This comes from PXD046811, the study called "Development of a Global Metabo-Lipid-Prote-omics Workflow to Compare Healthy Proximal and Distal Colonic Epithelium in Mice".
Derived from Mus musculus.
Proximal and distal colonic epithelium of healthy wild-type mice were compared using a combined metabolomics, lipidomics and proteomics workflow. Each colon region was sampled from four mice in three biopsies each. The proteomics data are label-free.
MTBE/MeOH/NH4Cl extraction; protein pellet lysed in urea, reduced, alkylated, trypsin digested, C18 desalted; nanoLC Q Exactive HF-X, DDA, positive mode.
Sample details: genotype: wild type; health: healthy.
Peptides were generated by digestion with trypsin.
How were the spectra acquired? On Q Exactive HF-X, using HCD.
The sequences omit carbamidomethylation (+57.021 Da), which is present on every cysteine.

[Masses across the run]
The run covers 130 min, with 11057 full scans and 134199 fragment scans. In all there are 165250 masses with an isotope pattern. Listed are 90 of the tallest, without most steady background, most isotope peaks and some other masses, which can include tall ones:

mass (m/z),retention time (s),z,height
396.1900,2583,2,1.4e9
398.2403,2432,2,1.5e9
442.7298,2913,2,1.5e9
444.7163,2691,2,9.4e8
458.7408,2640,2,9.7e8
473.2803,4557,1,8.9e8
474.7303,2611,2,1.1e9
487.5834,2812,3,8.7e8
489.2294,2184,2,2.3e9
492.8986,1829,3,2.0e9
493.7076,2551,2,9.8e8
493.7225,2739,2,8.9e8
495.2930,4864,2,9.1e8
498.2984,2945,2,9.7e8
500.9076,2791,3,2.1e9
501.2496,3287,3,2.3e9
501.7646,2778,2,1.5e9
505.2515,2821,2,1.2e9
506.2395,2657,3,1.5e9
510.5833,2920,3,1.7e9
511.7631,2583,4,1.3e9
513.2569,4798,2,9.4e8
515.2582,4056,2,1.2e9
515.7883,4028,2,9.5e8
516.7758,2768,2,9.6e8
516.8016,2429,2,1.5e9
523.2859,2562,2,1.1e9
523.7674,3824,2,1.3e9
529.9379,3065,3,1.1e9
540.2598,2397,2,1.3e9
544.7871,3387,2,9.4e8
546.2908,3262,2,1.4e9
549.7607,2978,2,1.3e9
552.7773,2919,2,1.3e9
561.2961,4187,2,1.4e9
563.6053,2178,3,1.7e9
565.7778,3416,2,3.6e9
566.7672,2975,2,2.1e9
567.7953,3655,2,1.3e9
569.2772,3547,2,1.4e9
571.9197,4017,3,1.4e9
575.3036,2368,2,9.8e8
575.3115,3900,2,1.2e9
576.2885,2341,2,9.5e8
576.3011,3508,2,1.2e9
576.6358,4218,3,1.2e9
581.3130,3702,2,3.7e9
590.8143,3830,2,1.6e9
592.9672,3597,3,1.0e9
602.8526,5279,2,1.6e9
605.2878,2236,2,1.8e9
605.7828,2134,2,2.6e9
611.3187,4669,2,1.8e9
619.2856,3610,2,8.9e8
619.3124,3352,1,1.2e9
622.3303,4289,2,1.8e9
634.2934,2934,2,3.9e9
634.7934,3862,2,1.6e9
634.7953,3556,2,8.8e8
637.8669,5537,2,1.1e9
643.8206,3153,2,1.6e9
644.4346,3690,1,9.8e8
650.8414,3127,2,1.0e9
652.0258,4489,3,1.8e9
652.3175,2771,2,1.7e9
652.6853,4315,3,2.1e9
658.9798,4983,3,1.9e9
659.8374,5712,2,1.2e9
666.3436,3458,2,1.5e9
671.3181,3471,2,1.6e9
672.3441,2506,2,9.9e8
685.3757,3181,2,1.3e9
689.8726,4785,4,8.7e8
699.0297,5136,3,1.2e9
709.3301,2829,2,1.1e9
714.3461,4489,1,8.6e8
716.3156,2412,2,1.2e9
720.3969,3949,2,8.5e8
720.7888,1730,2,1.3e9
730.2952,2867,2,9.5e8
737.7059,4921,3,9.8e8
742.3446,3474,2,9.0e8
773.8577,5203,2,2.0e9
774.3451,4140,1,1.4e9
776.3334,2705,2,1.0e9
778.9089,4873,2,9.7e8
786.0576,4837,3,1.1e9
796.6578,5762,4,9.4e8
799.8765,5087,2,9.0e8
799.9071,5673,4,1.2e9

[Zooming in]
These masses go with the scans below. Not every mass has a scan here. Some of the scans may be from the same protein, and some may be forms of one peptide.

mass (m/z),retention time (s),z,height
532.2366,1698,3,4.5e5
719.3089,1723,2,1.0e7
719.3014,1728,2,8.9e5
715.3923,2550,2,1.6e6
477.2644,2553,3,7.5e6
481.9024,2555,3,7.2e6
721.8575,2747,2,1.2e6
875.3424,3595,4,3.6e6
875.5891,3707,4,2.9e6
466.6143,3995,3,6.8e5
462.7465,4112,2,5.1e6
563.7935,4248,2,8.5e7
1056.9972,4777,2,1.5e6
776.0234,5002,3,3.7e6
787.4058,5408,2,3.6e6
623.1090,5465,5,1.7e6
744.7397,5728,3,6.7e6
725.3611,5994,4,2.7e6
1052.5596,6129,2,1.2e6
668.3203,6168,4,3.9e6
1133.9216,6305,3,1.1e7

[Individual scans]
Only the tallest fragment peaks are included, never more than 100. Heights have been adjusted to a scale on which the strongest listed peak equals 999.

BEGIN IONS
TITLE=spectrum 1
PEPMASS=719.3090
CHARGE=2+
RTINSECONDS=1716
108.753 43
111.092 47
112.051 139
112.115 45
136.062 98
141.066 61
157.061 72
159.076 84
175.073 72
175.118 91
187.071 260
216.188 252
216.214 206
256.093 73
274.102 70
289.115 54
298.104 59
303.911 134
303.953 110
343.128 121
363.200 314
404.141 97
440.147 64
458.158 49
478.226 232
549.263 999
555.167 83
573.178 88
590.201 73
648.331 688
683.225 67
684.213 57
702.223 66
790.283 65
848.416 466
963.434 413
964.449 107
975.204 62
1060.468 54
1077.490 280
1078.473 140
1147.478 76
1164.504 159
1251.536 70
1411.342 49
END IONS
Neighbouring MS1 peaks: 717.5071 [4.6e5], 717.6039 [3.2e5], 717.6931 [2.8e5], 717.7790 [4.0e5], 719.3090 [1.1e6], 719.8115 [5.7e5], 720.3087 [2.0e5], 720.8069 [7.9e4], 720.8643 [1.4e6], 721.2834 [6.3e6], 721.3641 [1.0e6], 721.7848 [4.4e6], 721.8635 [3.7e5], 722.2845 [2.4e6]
First choice: ADSSNDEAVADTSR
Posterior probability: 0.99
Could also be: nothing close
Source protein: Laminin subunit alpha-4 (Lama4, P97927)
Matched peaks:
mz,ion
157.061,int. SS-H2O
159.076,a2
175.073,int. SS
175.118,y1
187.071,b2
256.093,b3-H2O
274.102,b3
289.115,int. SSN
343.128,b4-H2O
363.200,y3
404.141,int. DSSN
458.158,b5-NH3
478.226,y4
549.263,y5
573.178,b6-NH3
590.201,b6
648.331,y6
702.223,b7-NH3
790.283,b8
848.416,y8
963.434,y9
1060.468,y10-NH3
1077.490,y10
1147.478,y11-NH3
1164.504,y11
1251.536,y12

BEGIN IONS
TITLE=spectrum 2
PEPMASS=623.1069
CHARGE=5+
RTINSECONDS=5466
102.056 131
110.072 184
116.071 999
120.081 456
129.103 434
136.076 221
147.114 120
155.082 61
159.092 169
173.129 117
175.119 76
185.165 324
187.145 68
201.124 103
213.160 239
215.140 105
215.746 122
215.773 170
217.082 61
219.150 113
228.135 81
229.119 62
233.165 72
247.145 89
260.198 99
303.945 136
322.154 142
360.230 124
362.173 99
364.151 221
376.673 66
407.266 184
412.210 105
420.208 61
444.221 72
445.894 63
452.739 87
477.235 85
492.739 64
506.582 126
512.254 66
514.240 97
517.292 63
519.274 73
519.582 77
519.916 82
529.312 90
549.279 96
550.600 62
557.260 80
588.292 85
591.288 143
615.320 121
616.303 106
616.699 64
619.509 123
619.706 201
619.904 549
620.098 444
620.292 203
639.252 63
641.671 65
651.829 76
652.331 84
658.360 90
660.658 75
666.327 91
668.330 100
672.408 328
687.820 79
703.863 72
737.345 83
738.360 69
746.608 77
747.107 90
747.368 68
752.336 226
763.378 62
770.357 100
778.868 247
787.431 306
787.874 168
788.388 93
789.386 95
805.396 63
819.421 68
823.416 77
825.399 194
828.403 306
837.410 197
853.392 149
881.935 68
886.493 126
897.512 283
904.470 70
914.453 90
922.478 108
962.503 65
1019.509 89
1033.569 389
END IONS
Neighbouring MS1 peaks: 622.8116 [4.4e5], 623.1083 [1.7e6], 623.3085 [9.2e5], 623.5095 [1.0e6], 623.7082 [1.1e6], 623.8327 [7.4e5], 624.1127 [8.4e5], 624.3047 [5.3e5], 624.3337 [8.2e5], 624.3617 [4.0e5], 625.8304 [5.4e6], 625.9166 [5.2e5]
First choice: KGMLVEKESMDTIDQATHLVEQAHNMR
Posterior probability: 0.90
Could also be: nothing close
Source protein: Laminin subunit alpha-4 (Lama4, P97927)
Matched peaks:
mz,ion
102.056,imm. E
110.072,imm. H
175.119,y1
412.210,y10+++
420.208,y3
445.894,y11+++
492.739,y8++
512.254,y13+++
529.312,b5
549.279,y9++
550.600,y14+++
557.260,y4
588.292,y15+++
619.509,precursor-H2O^5
619.706,precursor-NH3^5
619.904,precursor-NH3^5 M+1
658.360,b6
666.327,b12-H2O++
668.330,y11++
703.863,y12++
789.386,b14++
825.399,y14++
881.935,y15++

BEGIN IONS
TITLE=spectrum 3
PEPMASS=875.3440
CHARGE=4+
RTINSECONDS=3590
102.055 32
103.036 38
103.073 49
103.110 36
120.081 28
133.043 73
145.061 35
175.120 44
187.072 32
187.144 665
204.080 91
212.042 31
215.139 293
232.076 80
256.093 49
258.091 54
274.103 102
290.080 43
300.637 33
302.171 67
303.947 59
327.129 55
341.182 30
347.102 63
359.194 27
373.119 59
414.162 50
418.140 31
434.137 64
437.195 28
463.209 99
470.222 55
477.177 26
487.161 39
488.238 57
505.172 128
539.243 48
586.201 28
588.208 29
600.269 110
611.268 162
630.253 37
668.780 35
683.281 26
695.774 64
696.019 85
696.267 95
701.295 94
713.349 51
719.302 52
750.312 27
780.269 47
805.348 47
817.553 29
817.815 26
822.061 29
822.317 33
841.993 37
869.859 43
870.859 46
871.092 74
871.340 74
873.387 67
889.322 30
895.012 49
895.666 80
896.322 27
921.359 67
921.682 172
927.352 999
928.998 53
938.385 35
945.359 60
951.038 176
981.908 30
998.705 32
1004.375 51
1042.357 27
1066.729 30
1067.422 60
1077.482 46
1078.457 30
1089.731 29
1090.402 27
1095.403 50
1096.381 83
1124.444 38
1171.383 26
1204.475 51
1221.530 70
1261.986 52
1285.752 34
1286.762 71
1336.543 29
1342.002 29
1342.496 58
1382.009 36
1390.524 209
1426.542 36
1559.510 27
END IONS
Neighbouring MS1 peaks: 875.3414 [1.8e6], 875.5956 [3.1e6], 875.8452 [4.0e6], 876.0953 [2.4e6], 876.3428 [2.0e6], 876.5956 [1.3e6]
First choice: TLSGECAPCDCNGNSHECLDGSGFCLHCQR
Posterior probability: 0.99
Could also be: nothing close
Source protein: Laminin subunit alpha-4 (Lama4, P97927)
Matched peaks:
mz,ion
102.055,imm. E
120.081,imm. F
133.043,imm. C(cam)
145.061,int. SG
175.120,y1
187.072,int. GE
187.144,a2
204.080,int. CA-CO
215.139,b2
232.076,int. CA
256.093,int. SGE-H2O
258.091,int. PC
274.103,int. SGE
290.080,int. EC
300.637,y4++
302.171,b3
341.182,b4-H2O
347.102,int. GEC
359.194,b4
373.119,int. PCD
418.140,int. GECA
434.137,int. SGEC
437.195,y6++
463.209,y3
470.222,b5-H2O
488.238,b5
539.243,y8++
600.269,y4
611.268,y10++
630.253,b6-H2O
668.780,y11++
701.295,b7-H2O
713.349,y5
719.302,b7
805.348,y13++
869.859,y14++
871.092,precursor-NH3++++
871.340,precursor-NH3++++ M+1
873.387,y6
895.012,y22+++
927.352,y23+++
938.385,y15++
945.359,b17++
951.038,y24+++
981.908,y16++
1004.375,y25+++
1067.422,y18++
1077.482,y8
1095.403,y28+++
1124.444,y19++
1204.475,y20++
1221.530,y10
1261.986,y21++
1336.543,y11
1342.002,y22++
1342.496,y22++ M+1
1382.009,y23-NH3++
1390.524,y23++

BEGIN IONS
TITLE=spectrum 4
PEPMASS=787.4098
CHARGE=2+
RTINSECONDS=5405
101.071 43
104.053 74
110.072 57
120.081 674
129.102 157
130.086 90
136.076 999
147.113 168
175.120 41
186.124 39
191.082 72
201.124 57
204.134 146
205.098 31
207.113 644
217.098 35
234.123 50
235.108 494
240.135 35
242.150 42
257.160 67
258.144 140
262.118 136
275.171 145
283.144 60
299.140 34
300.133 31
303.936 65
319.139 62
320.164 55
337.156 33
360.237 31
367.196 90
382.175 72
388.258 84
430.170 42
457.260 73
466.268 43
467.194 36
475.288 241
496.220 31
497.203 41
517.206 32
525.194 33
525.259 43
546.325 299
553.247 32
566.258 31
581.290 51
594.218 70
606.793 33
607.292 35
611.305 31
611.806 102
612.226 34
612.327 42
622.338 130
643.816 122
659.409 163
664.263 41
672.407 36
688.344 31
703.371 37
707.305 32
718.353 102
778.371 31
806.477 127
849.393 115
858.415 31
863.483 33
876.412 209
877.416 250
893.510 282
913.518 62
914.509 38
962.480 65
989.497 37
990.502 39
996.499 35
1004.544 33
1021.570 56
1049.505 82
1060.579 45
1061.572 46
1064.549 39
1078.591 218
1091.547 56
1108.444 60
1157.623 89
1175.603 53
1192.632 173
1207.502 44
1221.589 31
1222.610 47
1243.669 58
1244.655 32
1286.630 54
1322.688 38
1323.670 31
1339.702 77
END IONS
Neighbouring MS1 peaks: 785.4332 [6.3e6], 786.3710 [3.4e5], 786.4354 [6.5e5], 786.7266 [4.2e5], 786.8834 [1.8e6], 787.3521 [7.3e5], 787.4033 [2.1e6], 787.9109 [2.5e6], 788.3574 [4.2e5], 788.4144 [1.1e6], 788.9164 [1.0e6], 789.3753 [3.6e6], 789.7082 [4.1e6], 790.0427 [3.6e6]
First choice: AYFNGQSFIASIQK
Posterior probability: 0.90
Could also be: nothing close
Source protein: Laminin subunit alpha-4 (Lama4, P97927)
Matched peaks:
mz,ion
101.071,imm. Q
120.081,imm. F
129.102,y1-H2O
130.086,y1-NH3
136.076,imm. Y
147.113,y1
201.124,int. SI
207.113,a2
217.098,b2-H2O
234.123,int. FN-CO
235.108,b2
242.150,int. IQ
257.160,y2-H2O
258.144,y2-NH3
262.118,int. FN
275.171,y2
300.133,int. NGQ
319.139,int. FNG
382.175,b3
388.258,y3
475.288,y4
496.220,b4
546.325,y5
553.247,b5
659.409,y6
806.477,y7
893.510,y8
1004.544,y9-NH3
1021.570,y9
1060.579,y10-H2O
1061.572,y10-NH3
1078.591,y10
1175.603,y11-NH3
1192.632,y11
1339.702,y12

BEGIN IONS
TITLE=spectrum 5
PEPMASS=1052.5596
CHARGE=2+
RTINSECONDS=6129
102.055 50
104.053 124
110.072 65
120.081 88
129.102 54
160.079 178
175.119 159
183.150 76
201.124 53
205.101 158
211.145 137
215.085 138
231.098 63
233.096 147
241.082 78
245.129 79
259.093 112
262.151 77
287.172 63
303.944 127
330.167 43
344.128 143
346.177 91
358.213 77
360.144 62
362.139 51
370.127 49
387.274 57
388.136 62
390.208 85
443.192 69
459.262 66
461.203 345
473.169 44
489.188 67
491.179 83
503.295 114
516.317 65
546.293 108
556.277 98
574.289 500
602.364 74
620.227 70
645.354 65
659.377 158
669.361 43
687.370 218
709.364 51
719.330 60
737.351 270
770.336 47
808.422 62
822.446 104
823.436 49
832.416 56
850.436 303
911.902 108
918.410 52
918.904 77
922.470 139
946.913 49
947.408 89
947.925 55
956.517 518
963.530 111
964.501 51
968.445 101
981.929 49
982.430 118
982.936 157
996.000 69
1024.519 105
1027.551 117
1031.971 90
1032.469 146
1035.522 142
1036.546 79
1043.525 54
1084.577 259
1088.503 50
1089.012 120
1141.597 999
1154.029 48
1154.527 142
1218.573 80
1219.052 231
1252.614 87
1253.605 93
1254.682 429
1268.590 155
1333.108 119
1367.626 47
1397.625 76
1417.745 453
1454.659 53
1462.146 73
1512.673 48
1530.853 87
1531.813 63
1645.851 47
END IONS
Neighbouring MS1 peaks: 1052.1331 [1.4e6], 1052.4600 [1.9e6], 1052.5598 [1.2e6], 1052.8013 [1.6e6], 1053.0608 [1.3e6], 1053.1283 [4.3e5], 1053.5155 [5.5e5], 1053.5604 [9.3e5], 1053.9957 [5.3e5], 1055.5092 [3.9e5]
First choice: IPFTDIYIGGAPQEVLQSR
Posterior probability: 0.99
Could also be: nothing close
Source protein: Laminin subunit alpha-4 (Lama4, P97927)
Matched peaks:
mz,ion
102.055,imm. E
120.081,imm. F
175.119,y1
183.150,a2
211.145,b2
245.129,int. PF
262.151,y2
330.167,int. TDI
346.177,int. PFT
358.213,b3
390.208,y3
459.262,b4
461.203,int. PFTD
503.295,y4
546.293,a5
556.277,b5-H2O
574.289,b5
602.364,y5
659.377,a6
669.361,b6-H2O
687.370,b6
737.351,int. PFTDIY
822.446,a7
823.436,y15++
832.416,b7-H2O
850.436,b7
956.517,y8
963.530,b8
1027.551,y9
1084.577,y10
1141.597,y11
1254.682,y12
1417.745,y13
1645.851,y15

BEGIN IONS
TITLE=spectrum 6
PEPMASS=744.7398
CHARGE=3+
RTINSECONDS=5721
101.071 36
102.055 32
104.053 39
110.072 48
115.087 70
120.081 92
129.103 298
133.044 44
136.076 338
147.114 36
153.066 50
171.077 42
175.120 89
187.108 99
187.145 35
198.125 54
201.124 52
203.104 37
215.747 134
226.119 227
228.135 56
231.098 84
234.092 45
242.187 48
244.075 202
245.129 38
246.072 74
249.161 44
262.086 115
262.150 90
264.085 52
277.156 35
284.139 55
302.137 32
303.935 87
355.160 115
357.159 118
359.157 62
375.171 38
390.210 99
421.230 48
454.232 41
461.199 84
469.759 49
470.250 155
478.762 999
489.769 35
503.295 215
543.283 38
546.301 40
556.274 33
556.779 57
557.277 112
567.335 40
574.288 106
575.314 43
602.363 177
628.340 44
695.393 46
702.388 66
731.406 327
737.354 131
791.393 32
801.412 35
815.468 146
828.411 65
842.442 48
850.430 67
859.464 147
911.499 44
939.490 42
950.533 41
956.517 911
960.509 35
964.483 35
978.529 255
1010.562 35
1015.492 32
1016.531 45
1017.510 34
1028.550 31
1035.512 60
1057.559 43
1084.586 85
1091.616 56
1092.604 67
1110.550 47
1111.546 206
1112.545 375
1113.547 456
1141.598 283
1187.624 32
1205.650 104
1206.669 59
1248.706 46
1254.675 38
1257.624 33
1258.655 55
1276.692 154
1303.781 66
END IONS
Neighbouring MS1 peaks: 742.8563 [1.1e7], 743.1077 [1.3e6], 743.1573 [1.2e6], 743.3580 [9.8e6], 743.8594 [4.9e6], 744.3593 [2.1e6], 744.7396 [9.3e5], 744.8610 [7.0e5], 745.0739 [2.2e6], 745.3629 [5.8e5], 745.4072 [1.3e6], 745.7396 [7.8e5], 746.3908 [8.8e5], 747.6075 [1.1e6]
Relative to scan 5, the neutral mass is about 128.09 Da heavier. Shared peaks include that scan's y2, y3, y4, y5, y8, y10, y11 and y12. Moved by the same mass: that scan's b5 to 702.388 (b6 here), b6 to 815.468 (b7 here), b7 to 978.529 (b8 here), b8 to 1091.616 (b9 here).
First choice: KIPFTDIYIGGAPQEVLQSR
Posterior probability: 0.99
Could also be: nothing close
Source protein: Laminin subunit alpha-4 (Lama4, P97927)
Matched peaks:
mz,ion
101.071,imm. Q
102.055,imm. E
120.081,imm. F
136.076,imm. Y
175.120,y1
198.125,int. PQ-CO
226.119,int. PQ
228.135,int. IGG
242.187,b2
245.129,int. PF
249.161,int. IY-CO
262.150,y2
277.156,int. IY
355.160,int. PQE
390.210,y3
421.230,y7-H2O++
454.232,int. PQEV
469.759,y8-H2O++
470.250,y8-NH3++
478.762,y8++
489.769,b8++
503.295,y4
574.288,int. PFTDI
602.363,y5
702.388,b6
731.406,y6
737.354,int. PFTDIY
815.468,b7
842.442,y7-NH3
859.464,y7
939.490,y8-NH3
950.533,a8
956.517,y8
978.529,b8
1084.586,y10
1091.616,b9
1141.598,y11
1205.650,b11
1248.706,a12
1254.675,y12
1276.692,b12

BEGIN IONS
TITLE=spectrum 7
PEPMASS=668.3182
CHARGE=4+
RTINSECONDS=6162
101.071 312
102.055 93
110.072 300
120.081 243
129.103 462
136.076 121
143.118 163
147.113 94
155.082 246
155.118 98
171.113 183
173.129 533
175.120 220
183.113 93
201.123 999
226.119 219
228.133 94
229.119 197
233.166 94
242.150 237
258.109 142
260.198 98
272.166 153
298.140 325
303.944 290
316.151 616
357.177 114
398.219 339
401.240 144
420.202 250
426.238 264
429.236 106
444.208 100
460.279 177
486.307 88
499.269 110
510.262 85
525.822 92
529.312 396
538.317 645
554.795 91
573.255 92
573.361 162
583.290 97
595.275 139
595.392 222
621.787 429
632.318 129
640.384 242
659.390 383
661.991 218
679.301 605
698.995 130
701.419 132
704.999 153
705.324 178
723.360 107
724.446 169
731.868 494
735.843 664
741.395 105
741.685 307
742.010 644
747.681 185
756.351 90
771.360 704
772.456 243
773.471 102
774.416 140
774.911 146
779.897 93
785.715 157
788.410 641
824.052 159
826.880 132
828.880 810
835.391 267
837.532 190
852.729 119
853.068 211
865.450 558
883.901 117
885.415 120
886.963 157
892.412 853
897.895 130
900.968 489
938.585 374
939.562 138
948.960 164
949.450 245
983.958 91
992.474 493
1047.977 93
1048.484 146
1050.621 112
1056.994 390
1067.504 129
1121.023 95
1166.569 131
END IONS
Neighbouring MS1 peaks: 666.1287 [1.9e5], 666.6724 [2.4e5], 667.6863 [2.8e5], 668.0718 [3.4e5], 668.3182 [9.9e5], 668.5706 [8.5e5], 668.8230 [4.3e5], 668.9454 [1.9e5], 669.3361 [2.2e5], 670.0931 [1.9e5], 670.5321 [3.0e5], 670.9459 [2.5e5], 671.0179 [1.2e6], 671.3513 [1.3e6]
First choice: LSDLQESINQALDHVRDAEDMNR with an M+1 precursor
Posterior probability: 0.80
Could also be: LSDLQ[Deamidated]ESINQALDHVRDAEDMNR 0.10
Deamidation and a 13C precursor both add about 1 Da.
Source protein: Laminin subunit alpha-4 (Lama4, P97927)
Matched peaks (top candidate):
mz,ion
101.071,imm. Q
102.055,imm. E
110.072,imm. H
173.129,a2
175.120,y1
183.113,b2-H2O
201.123,b2
298.140,b3-H2O
316.151,b3
357.177,int. DLQ
401.240,a4
420.202,y3
429.236,b4
444.208,int. SDLQ
595.275,y15+++
621.787,y10++
679.301,y11++
704.999,y18+++
735.843,y12++
747.681,y19+++
771.360,y13++
826.880,y14-NH3++
835.391,y14++
852.729,y22+++
853.068,y22+++ M+1
883.901,y15-NH3++
892.412,y15++
948.960,y16++
983.958,y17-NH3++
992.474,y17++
1047.977,y18-H2O++
1048.484,y18-NH3++
1056.994,y18++
1121.023,y19++

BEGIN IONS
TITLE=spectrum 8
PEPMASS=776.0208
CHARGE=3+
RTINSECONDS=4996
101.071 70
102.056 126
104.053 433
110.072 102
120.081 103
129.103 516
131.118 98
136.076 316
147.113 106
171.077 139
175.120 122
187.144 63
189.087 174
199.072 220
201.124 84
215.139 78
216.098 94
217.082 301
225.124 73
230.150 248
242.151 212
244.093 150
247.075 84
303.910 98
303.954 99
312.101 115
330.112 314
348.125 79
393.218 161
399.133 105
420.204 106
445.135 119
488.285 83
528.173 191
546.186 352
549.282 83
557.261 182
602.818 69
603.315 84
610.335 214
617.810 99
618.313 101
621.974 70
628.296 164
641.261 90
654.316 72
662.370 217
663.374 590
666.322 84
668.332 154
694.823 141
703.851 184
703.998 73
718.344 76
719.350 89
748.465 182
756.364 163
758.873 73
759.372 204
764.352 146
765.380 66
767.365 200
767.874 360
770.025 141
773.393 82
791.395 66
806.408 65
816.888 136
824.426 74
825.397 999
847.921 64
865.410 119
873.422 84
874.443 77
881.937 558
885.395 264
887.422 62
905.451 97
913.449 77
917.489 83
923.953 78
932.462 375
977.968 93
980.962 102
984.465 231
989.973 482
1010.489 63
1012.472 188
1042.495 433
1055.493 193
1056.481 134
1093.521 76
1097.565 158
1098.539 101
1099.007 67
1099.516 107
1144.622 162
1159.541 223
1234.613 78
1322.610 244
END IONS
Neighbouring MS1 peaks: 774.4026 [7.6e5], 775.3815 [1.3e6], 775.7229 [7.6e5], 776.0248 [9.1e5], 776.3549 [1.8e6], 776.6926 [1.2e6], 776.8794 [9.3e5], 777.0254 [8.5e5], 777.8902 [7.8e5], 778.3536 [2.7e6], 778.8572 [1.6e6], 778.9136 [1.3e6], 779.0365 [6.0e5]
Relative to scan 2, the neutral mass is about 785.46 Da lighter. Recurring here: scan 2's y1, y3, y4, y9++, y11++, y12++, y14++ and y15++.
First choice: ESMDTIDQATHLVEQAHNMR
Posterior probability: 0.99
Could also be: nothing close
Source protein: Laminin subunit alpha-4 (Lama4, P97927)
Matched peaks:
mz,ion
101.071,imm. Q
102.056,a1
104.053,imm. M
110.072,imm. H
175.120,y1
187.144,int. TI-CO
189.087,a2
199.072,b2-H2O
215.139,int. TI
216.098,int. DQ-CO
217.082,b2
244.093,int. DQ
247.075,int. MD
330.112,b3-H2O
348.125,b3
420.204,y3
445.135,b4-H2O
546.186,b5-H2O
549.282,y9++
557.261,y4
617.810,y10++
618.313,y10++ M+1
628.296,y5
668.332,y11++
703.851,y12++
703.998,y18+++
756.364,y6
758.873,y13-H2O++
759.372,y13-NH3++
767.874,y13++
770.025,precursor-H2O+++
816.888,y14-NH3++
825.397,y14++
873.422,y15-NH3++
881.937,y15++
885.395,y7
923.953,y16-NH3++
932.462,y16++
980.962,y17-H2O++
984.465,y8
989.973,y17++
1055.493,y18++
1097.565,y9
1099.007,y19++
1099.516,y19++ M+1
1234.613,y10

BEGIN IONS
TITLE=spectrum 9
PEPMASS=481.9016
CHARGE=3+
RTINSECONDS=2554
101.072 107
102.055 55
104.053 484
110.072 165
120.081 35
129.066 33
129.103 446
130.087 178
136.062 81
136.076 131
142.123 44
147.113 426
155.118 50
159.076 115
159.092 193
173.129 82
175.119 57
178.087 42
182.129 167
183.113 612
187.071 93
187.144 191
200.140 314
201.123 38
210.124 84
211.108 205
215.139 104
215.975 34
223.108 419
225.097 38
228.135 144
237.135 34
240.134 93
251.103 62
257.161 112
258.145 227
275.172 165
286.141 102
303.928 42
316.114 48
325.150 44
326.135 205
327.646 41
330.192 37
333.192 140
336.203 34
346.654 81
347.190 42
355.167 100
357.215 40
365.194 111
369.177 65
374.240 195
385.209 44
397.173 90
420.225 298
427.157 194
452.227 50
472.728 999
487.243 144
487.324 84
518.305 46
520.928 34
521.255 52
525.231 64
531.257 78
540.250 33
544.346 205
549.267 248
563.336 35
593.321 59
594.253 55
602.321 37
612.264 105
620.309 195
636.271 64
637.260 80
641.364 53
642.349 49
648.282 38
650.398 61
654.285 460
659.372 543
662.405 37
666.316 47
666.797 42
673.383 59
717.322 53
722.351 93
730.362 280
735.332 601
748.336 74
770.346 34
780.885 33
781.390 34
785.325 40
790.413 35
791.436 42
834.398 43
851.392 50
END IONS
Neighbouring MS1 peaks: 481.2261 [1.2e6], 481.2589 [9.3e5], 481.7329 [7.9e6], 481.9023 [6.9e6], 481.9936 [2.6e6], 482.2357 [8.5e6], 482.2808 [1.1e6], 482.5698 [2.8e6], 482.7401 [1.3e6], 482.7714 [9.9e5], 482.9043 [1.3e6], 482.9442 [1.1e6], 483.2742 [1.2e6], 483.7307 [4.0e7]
First choice: NLHSSDMN[Deamidated]GLVQK
Posterior probability: 0.99
Could also be: nothing close
Source protein: Laminin subunit alpha-4 (Lama4, P97927)
Matched peaks:
mz,ion
101.072,imm. Q
104.053,imm. M
110.072,imm. H
129.103,y1-H2O
130.087,y1-NH3
147.113,y1
200.140,a2
210.124,b2-H2O
211.108,b2-NH3
228.135,b2
257.161,y2-H2O
258.145,y2-NH3
275.172,y2
286.141,int. N[Deamidated]GL
327.646,b6++
330.192,y6++
357.215,y3-NH3
365.194,b3
374.240,y3
385.209,int. N[Deamidated]GLV
427.157,int. HSSD
452.227,b4
487.324,y4
544.346,y5
636.271,b6-H2O
637.260,b6-NH3
642.349,y6-NH3
654.285,b6
659.372,y6
722.351,precursor++
785.325,b7
790.413,y7

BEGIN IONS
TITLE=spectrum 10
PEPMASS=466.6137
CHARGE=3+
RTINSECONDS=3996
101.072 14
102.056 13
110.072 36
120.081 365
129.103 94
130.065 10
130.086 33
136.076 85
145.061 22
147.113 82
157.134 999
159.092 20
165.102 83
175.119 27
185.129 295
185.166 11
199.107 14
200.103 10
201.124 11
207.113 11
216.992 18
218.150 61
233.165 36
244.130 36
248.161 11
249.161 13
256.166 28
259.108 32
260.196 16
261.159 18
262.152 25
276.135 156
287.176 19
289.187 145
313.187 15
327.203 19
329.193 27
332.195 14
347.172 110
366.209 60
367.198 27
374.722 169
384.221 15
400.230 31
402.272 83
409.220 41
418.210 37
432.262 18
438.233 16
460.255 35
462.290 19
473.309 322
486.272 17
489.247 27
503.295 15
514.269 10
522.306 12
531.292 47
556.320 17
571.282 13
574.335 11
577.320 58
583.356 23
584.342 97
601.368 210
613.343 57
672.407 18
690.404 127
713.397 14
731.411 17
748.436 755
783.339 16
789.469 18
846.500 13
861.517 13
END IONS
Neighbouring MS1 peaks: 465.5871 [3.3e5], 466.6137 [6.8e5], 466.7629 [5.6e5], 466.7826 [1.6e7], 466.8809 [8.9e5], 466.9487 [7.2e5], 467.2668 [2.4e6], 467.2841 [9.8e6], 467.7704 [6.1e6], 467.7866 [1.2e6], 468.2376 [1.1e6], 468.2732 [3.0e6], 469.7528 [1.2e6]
First choice: IKGPIYLGGVAPGR
Posterior probability: 0.90
Could also be: nothing close
Source protein: Laminin subunit alpha-4 (Lama4, P97927)
Matched peaks:
mz,ion
136.076,imm. Y
165.102,y3++
175.119,y1
329.193,y3
400.230,y4
556.320,y6
613.343,y7
672.407,b6
Probable co-eluting peptide: AIFQAIAAK, 2+, precursor 466.78. Ions: y1 147.113, b2 185.129, y2 218.150, y3 289.187, b3 332.195, y4 402.272, b4 460.255, y5 473.309, b5 531.292, y6 601.368, y7 748.436, y8 861.517

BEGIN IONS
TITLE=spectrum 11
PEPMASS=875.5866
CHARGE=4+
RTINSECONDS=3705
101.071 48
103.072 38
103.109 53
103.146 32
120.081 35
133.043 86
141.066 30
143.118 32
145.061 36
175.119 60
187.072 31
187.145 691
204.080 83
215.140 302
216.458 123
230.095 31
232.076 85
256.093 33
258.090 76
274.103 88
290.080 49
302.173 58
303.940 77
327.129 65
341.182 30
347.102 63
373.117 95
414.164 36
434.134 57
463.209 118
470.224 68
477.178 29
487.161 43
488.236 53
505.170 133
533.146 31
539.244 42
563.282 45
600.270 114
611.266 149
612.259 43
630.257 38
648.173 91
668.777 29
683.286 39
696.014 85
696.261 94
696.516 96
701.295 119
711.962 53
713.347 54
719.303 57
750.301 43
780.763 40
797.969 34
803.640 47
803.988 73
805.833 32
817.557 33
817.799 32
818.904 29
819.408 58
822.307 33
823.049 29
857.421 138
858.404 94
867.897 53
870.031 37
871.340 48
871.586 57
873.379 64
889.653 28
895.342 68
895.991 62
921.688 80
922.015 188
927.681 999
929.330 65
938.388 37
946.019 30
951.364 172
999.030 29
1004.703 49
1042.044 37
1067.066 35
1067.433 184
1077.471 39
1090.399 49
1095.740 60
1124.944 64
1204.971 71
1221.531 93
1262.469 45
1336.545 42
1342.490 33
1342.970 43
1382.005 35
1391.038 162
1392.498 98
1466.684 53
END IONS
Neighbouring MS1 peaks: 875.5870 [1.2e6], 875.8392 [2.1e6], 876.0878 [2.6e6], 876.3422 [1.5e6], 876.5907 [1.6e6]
Relative to scan 3, this peptide measures about 0.97 Da heavier. Recurring here: scan 3's y8, y8++, y10, y10++, y11, y11++, y15++ and y18++. Shifted by that mass, divided by the ion's charge: that scan's y19++ to 1124.944, y20++ to 1204.971, y21++ to 1262.469, y22++ to 1342.490, y22+++ to 895.342.
First choice: TLSGECAPCDCN[Deamidated]GNSHECLDGSGFCLHCQR
Posterior probability: 0.98
Could also be: nothing close
Source protein: Laminin subunit alpha-4 (Lama4, P97927)
Matched peaks:
mz,ion
101.071,imm. Q
120.081,imm. F
133.043,imm. C(cam)
145.061,int. SG
175.119,y1
187.072,int. GE
187.145,a2
204.080,int. CA-CO
215.140,b2
230.095,int. PC-CO
232.076,int. CA
256.093,int. SGE-H2O
258.090,int. PC
274.103,int. SGE
290.080,int. EC
302.173,b3
341.182,b4-H2O
347.102,int. GEC
373.117,int. PCD
434.134,int. SGEC
463.209,y3
470.224,b5-H2O
488.236,b5
533.146,int. PCDC
539.244,y8++
600.270,y4
611.266,y10++
630.257,b6-H2O
648.173,int. PCDCN[Deamidated]
668.777,y11++
701.295,b7-H2O
711.962,y18+++
713.347,y5
719.303,b7
750.301,y19+++
803.640,y20+++
871.340,precursor-NH3++++
871.586,precursor-NH3++++ M+1
873.379,y6
895.342,y22+++
927.681,y23+++
938.388,y15++
951.364,y24+++
1004.703,y25+++
1067.433,y18++
1077.471,y8
1095.740,y28+++
1124.944,y19++
1204.971,y20++
1221.531,y10
1262.469,y21++
1336.545,y11
1342.490,y22++
1382.005,y23-H2O++
1391.038,y23++

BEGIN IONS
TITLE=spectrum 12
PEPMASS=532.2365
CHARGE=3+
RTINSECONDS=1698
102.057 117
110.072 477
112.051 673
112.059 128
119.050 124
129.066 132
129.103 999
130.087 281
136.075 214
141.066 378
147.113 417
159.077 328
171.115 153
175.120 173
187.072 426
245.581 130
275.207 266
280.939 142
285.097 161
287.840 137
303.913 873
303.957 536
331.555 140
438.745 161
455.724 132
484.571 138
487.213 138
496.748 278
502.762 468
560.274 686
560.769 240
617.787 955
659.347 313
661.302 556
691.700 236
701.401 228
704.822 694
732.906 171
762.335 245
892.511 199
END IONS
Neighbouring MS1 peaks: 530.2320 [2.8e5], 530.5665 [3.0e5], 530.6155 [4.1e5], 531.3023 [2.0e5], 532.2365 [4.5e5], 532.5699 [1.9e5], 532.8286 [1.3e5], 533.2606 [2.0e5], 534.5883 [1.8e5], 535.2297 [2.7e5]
First choice: ADSSN[Deamidated]DEAVADTSRR
Posterior probability: 0.98
Could also be: nothing close
Source protein: Laminin subunit alpha-4 (Lama4, P97927)
Matched peaks:
mz,ion
102.057,imm. E
159.077,a2
175.120,y1
187.072,b2
502.762,y9++
560.274,y10++
617.787,y11++
661.302,y12++
704.822,y13++
762.335,y14++

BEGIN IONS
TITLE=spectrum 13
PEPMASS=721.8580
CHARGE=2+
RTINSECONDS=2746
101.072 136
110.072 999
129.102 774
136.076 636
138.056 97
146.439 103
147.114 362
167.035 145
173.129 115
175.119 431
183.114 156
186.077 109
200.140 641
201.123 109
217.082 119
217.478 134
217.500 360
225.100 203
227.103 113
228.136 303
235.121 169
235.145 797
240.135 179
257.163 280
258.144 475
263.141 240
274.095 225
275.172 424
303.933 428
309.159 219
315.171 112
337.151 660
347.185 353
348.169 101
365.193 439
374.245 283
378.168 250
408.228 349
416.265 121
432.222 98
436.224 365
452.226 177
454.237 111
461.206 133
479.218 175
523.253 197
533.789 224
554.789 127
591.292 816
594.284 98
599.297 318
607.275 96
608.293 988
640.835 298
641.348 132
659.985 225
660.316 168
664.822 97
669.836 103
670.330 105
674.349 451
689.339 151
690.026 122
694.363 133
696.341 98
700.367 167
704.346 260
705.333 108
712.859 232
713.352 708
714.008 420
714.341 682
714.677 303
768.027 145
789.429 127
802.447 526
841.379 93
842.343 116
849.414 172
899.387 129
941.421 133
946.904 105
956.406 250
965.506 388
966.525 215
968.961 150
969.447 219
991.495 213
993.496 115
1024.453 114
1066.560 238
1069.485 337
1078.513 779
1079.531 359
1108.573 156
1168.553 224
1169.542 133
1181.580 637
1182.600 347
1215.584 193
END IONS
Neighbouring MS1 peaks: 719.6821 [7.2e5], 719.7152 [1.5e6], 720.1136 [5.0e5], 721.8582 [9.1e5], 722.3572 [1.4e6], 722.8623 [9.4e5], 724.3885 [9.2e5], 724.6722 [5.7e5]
Compared with scan 9, this peptide measures about 0.98 Da lighter. Recurring here: that scan's b2, b3, b4, y1, y2 and y3. Moved by the same mass: scan 9's y7 to 789.429.
First choice: NLHSSDMNGLVQK
Posterior probability: 0.99
Could also be: nothing close
Source protein: Laminin subunit alpha-4 (Lama4, P97927)
Matched peaks:
mz,ion
101.072,imm. Q
110.072,imm. H
129.102,y1-H2O
147.114,y1
200.140,a2
228.136,b2
257.163,y2-H2O
258.144,y2-NH3
275.172,y2
347.185,b3-H2O
348.169,b3-NH3
365.193,b3
374.245,y3
452.226,b4
599.297,y11-H2O++
608.293,y11++
664.822,y12++
712.859,precursor-H2O++
713.352,precursor-NH3++
789.429,y7
956.406,b9
991.495,y9
1069.485,b10
1078.513,y10
1168.553,b11
1215.584,y11

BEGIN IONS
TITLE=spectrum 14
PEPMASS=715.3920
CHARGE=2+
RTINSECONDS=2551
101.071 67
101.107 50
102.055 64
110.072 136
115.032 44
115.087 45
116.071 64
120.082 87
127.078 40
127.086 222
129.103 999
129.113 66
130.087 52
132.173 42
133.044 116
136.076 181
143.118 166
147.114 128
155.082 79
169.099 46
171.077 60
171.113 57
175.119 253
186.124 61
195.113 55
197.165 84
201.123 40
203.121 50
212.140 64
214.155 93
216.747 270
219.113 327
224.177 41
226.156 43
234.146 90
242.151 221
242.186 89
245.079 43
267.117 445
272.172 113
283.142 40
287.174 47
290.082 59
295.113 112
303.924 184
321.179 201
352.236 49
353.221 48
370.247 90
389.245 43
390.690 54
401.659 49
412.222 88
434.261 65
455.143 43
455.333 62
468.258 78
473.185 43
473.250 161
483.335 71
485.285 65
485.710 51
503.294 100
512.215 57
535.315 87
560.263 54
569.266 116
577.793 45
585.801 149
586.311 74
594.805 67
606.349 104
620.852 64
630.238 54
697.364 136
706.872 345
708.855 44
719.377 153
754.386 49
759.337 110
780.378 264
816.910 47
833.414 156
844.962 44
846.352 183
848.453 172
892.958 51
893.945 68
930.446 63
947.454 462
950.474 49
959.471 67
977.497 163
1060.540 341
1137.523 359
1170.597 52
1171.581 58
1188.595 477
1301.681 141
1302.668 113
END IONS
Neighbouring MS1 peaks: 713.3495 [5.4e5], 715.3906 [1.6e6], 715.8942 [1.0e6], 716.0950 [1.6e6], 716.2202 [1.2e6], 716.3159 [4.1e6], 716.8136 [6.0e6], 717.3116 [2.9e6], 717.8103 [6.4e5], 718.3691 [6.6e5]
First choice: KIQINNSENTLR
Posterior probability: 0.99
Could also be: nothing close
Source protein: Laminin subunit alpha-4 (Lama4, P97927)
Matched peaks:
mz,ion
101.071,imm. Q
101.107,a1
102.055,imm. E
129.113,imm. R
175.119,y1
224.177,b2-H2O
242.186,b2
352.236,b3-H2O
353.221,b3-NH3
370.247,b3
389.245,y3
455.333,a4
483.335,b4
485.285,y4-H2O
503.294,y4
585.801,y10-H2O++
594.805,y10++
706.872,precursor-NH3++
719.377,y6
833.414,y7
947.454,y8
1060.540,y9
1170.597,y10-H2O
1171.581,y10-NH3
1188.595,y10
1301.681,y11
Probable co-eluting peptide: YMCENQATISSK, 2+, precursor 716.32. Ions: y1 147.114, y2 234.146, b2 295.113, y3 321.179, y4 434.261, b3 455.143, y6 606.349, y8 848.453, y9 977.497, y10 1137.523

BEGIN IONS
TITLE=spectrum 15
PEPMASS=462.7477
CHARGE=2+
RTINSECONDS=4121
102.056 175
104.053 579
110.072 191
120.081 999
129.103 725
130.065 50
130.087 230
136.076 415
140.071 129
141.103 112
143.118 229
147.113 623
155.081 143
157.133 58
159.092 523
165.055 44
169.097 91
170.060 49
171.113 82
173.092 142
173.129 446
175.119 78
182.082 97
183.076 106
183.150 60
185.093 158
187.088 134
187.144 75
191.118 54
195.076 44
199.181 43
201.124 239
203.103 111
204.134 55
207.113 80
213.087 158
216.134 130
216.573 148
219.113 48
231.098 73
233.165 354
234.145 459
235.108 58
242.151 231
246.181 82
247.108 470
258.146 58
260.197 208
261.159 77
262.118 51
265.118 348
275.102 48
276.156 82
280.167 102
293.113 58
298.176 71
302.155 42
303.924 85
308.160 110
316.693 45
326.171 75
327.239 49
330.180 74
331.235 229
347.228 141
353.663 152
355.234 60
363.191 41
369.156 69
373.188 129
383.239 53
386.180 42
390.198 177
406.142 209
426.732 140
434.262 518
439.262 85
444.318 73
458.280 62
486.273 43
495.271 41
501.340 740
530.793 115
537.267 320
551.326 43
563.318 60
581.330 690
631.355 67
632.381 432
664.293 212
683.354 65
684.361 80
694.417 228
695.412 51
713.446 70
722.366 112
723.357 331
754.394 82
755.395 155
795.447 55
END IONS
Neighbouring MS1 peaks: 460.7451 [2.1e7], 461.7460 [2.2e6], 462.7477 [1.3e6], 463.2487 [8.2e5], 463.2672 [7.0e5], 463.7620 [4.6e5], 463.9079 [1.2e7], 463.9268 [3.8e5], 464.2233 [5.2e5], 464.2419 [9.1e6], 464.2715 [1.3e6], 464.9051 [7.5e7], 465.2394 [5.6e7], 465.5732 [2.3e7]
First choice: EYMGLAIK
Posterior probability: 0.99
Could also be: nothing close
Source protein: Laminin subunit alpha-4 (Lama4, P97927)
Matched peaks:
mz,ion
102.056,a1
104.053,imm. M
129.103,y1-H2O
130.087,y1-NH3
136.076,imm. Y
147.113,y1
242.151,int. GLA
260.197,y2
265.118,a2
275.102,b2-H2O
293.113,b2
302.155,int. MGL
316.693,y6++
331.235,y3
355.234,int. GLAI
373.188,int. MGLA
406.142,b3-H2O
444.318,y4
501.340,y5
632.381,y6
795.447,y7

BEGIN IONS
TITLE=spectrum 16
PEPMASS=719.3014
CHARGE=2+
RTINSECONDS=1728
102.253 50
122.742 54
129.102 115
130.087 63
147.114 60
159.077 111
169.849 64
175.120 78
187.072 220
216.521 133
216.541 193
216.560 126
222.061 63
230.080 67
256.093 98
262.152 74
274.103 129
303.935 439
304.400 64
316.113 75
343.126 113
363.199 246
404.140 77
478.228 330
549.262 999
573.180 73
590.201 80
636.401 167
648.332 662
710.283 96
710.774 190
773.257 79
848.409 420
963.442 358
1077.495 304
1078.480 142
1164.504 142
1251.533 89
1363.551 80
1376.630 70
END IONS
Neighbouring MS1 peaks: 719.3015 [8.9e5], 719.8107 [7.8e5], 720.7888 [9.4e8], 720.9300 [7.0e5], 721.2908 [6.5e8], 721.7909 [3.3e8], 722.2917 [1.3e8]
The same precursor as scan 1 and at about the same time. The peaks in common include scan 1's y4, y5, y6, y8, y9, y10, y11 and y12.
First choice: ADSSNDEAVADTSR
Posterior probability: 0.90
Could also be: nothing close
Source protein: Laminin subunit alpha-4 (Lama4, P97927)
Matched peaks:
mz,ion
159.077,a2
175.120,y1
187.072,b2
256.093,b3-H2O
262.152,y2
274.103,b3
316.113,int. DEA
343.126,b4-H2O
363.199,y3
404.140,int. DSSN
478.228,y4
549.262,y5
573.180,b6-NH3
590.201,b6
648.332,y6
773.257,b8-NH3
848.409,y8
963.442,y9
1077.495,y10
1164.504,y11
1251.533,y12

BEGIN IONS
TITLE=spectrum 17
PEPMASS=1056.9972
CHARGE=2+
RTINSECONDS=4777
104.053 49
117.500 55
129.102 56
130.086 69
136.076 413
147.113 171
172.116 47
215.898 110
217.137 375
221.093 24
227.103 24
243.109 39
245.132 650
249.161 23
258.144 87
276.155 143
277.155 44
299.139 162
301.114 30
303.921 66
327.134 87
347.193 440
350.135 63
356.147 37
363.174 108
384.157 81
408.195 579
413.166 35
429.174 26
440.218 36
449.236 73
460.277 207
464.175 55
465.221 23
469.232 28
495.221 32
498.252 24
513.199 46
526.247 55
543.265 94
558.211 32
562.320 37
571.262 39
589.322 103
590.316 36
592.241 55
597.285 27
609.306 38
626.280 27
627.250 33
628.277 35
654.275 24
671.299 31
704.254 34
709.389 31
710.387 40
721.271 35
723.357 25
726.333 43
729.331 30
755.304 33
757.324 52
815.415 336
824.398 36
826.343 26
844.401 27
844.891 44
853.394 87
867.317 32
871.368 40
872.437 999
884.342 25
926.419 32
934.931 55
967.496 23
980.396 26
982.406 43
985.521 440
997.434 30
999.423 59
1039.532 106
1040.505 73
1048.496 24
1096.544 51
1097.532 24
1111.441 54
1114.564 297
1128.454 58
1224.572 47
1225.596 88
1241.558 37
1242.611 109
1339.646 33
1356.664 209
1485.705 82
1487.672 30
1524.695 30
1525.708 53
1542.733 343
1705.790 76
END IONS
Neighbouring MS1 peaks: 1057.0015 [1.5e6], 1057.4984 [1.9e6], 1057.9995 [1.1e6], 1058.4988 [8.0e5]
First choice: MLYYGENQELGPEEIAEK
Posterior probability: 0.99
Could also be: nothing close
Source protein: Laminin subunit alpha-4 (Lama4, P97927)
Matched peaks:
mz,ion
104.053,imm. M
129.102,y1-H2O
130.086,y1-NH3
136.076,imm. Y
147.113,y1
217.137,a2
221.093,int. YG
227.103,int. PE
243.109,int. NQ
245.132,b2
249.161,int. LY-CO
258.144,y2-H2O
276.155,y2
277.155,int. LY
299.139,int. YY-CO
301.114,int. GEN
327.134,int. YY
347.193,y3
350.135,int. YGE
356.147,int. PEE
384.157,int. YYG
408.195,b3
413.166,int. GPEE
429.174,int. GENQ
440.218,int. LYY
460.277,y4
464.175,int. YGEN
469.232,int. PEEI
513.199,int. YYGE
543.265,a4
571.262,b4
589.322,y5
628.277,b5
729.331,a6
757.324,b6
815.415,y7
844.401,y15-H2O++
844.891,y15-NH3++
853.394,y15++
871.368,b7
872.437,y8
926.419,y16-NH3++
934.931,y16++
982.406,b8-NH3
985.521,y9
999.423,b8
1096.544,y10-H2O
1097.532,y10-NH3
1111.441,b9-NH3
1114.564,y10
1225.596,y11-NH3
1241.558,b10
1242.611,y11
1339.646,y12-NH3
1356.664,y12
1485.705,y13
1525.708,y14-NH3
1542.733,y14
1705.790,y15

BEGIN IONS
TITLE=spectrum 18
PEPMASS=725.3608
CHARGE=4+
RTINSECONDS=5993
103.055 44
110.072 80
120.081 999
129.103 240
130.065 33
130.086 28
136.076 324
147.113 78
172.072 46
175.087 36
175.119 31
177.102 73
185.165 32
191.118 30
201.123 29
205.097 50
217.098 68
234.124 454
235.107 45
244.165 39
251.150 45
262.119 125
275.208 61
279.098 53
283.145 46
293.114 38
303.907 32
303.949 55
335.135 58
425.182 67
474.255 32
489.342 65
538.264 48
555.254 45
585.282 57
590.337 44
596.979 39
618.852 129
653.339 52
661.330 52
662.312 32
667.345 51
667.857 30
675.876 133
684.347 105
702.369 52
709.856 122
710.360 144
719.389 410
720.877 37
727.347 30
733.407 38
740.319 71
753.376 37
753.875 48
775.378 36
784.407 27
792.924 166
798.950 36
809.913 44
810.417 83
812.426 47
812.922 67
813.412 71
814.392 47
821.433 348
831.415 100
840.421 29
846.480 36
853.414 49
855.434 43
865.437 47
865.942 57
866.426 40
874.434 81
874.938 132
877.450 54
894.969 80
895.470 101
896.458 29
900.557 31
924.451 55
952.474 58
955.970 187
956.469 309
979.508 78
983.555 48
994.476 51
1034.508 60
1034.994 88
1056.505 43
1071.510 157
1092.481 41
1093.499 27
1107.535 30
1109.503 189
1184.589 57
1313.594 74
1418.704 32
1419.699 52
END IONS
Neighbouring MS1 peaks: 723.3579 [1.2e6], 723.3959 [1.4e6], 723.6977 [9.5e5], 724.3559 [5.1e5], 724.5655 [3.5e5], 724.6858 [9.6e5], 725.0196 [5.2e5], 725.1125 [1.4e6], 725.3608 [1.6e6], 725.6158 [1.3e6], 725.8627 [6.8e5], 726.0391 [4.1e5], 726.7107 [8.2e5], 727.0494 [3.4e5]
First choice: NGYLHVFYDFGFSNGPVHLEDTLKK with an M+1 precursor
Posterior probability: 0.99
Could also be: nothing close
Source protein: Laminin subunit alpha-4 (Lama4, P97927)
Matched peaks:
mz,ion
110.072,imm. H
120.081,imm. F
129.103,y1-H2O
130.086,y1-NH3
136.076,imm. Y
147.113,y1
172.072,b2
177.102,int. FG-CO
205.097,int. FG
217.098,int. FS-H2O
235.107,int. FS
251.150,int. LH
275.208,y2
279.098,int. YD
335.135,b3
489.342,y4
555.254,b9++
585.282,b5
590.337,y10++
596.979,y16+++
618.852,y11++
675.876,y12++
684.347,b6
719.389,y13++
733.407,y6
784.407,y14-NH3++
792.924,y14++
812.426,y15-H2O++
812.922,y15-NH3++
813.412,b7-H2O
814.392,b7-NH3
821.433,y15++
831.415,b7
846.480,y7
894.969,y16++
895.470,y16++ M+1
952.474,y17++
983.555,y8
994.476,b8
1092.481,b9-NH3
1107.535,y19++
1109.503,b9
1313.594,b11

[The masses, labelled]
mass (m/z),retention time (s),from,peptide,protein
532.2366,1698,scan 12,ADSSN[Deamidated]DEAVADTSRR,Lama4
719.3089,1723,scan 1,ADSSNDEAVADTSR,Lama4
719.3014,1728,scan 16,ADSSNDEAVADTSR,Lama4
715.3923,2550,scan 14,KIQINNSENTLR,Lama4
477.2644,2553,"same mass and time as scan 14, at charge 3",KIQINNSENTLR,Lama4
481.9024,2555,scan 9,NLHSSDMN[Deamidated]GLVQK,Lama4
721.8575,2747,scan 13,NLHSSDMNGLVQK,Lama4
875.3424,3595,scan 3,TLSGECAPCDCNGNSHECLDGSGFCLHCQR,Lama4
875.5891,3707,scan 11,TLSGECAPCDCN[Deamidated]GNSHECLDGSGFCLHCQR,Lama4
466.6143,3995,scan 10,IKGPIYLGGVAPGR,Lama4
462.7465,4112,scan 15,EYMGLAIK,Lama4
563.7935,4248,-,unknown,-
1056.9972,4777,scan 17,MLYYGENQELGPEEIAEK,Lama4
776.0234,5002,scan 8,ESMDTIDQATHLVEQAHNMR,Lama4
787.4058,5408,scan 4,AYFNGQSFIASIQK,Lama4
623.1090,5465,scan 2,KGMLVEKESMDTIDQATHLVEQAHNMR,Lama4
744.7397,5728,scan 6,KIPFTDIYIGGAPQEVLQSR,Lama4
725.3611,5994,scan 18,NGYLHVFYDFGFSNGPVHLEDTLKK with an M+1 precursor,Lama4
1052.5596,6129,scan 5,IPFTDIYIGGAPQEVLQSR,Lama4
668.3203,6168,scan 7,LSDLQESINQALDHVRDAEDMNR with an M+1 precursor (uncertain),Lama4
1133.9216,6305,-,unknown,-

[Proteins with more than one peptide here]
- Scans 1, 2, 3, 4, 5, 6, 7, 8, 9, 10, 11, 12, 13, 14, 15, 16, 17 and 18: 15 peptides of Laminin subunit alpha-4 (Lama4, P97927). These scans cover residues 74-103, 329-340, 359-385, 395-412, 478-500, 600-612, 676-690, 888-895, 1099-1123, 1162-1181, 1232-1245 and 1581-1594 of its 1816 residues.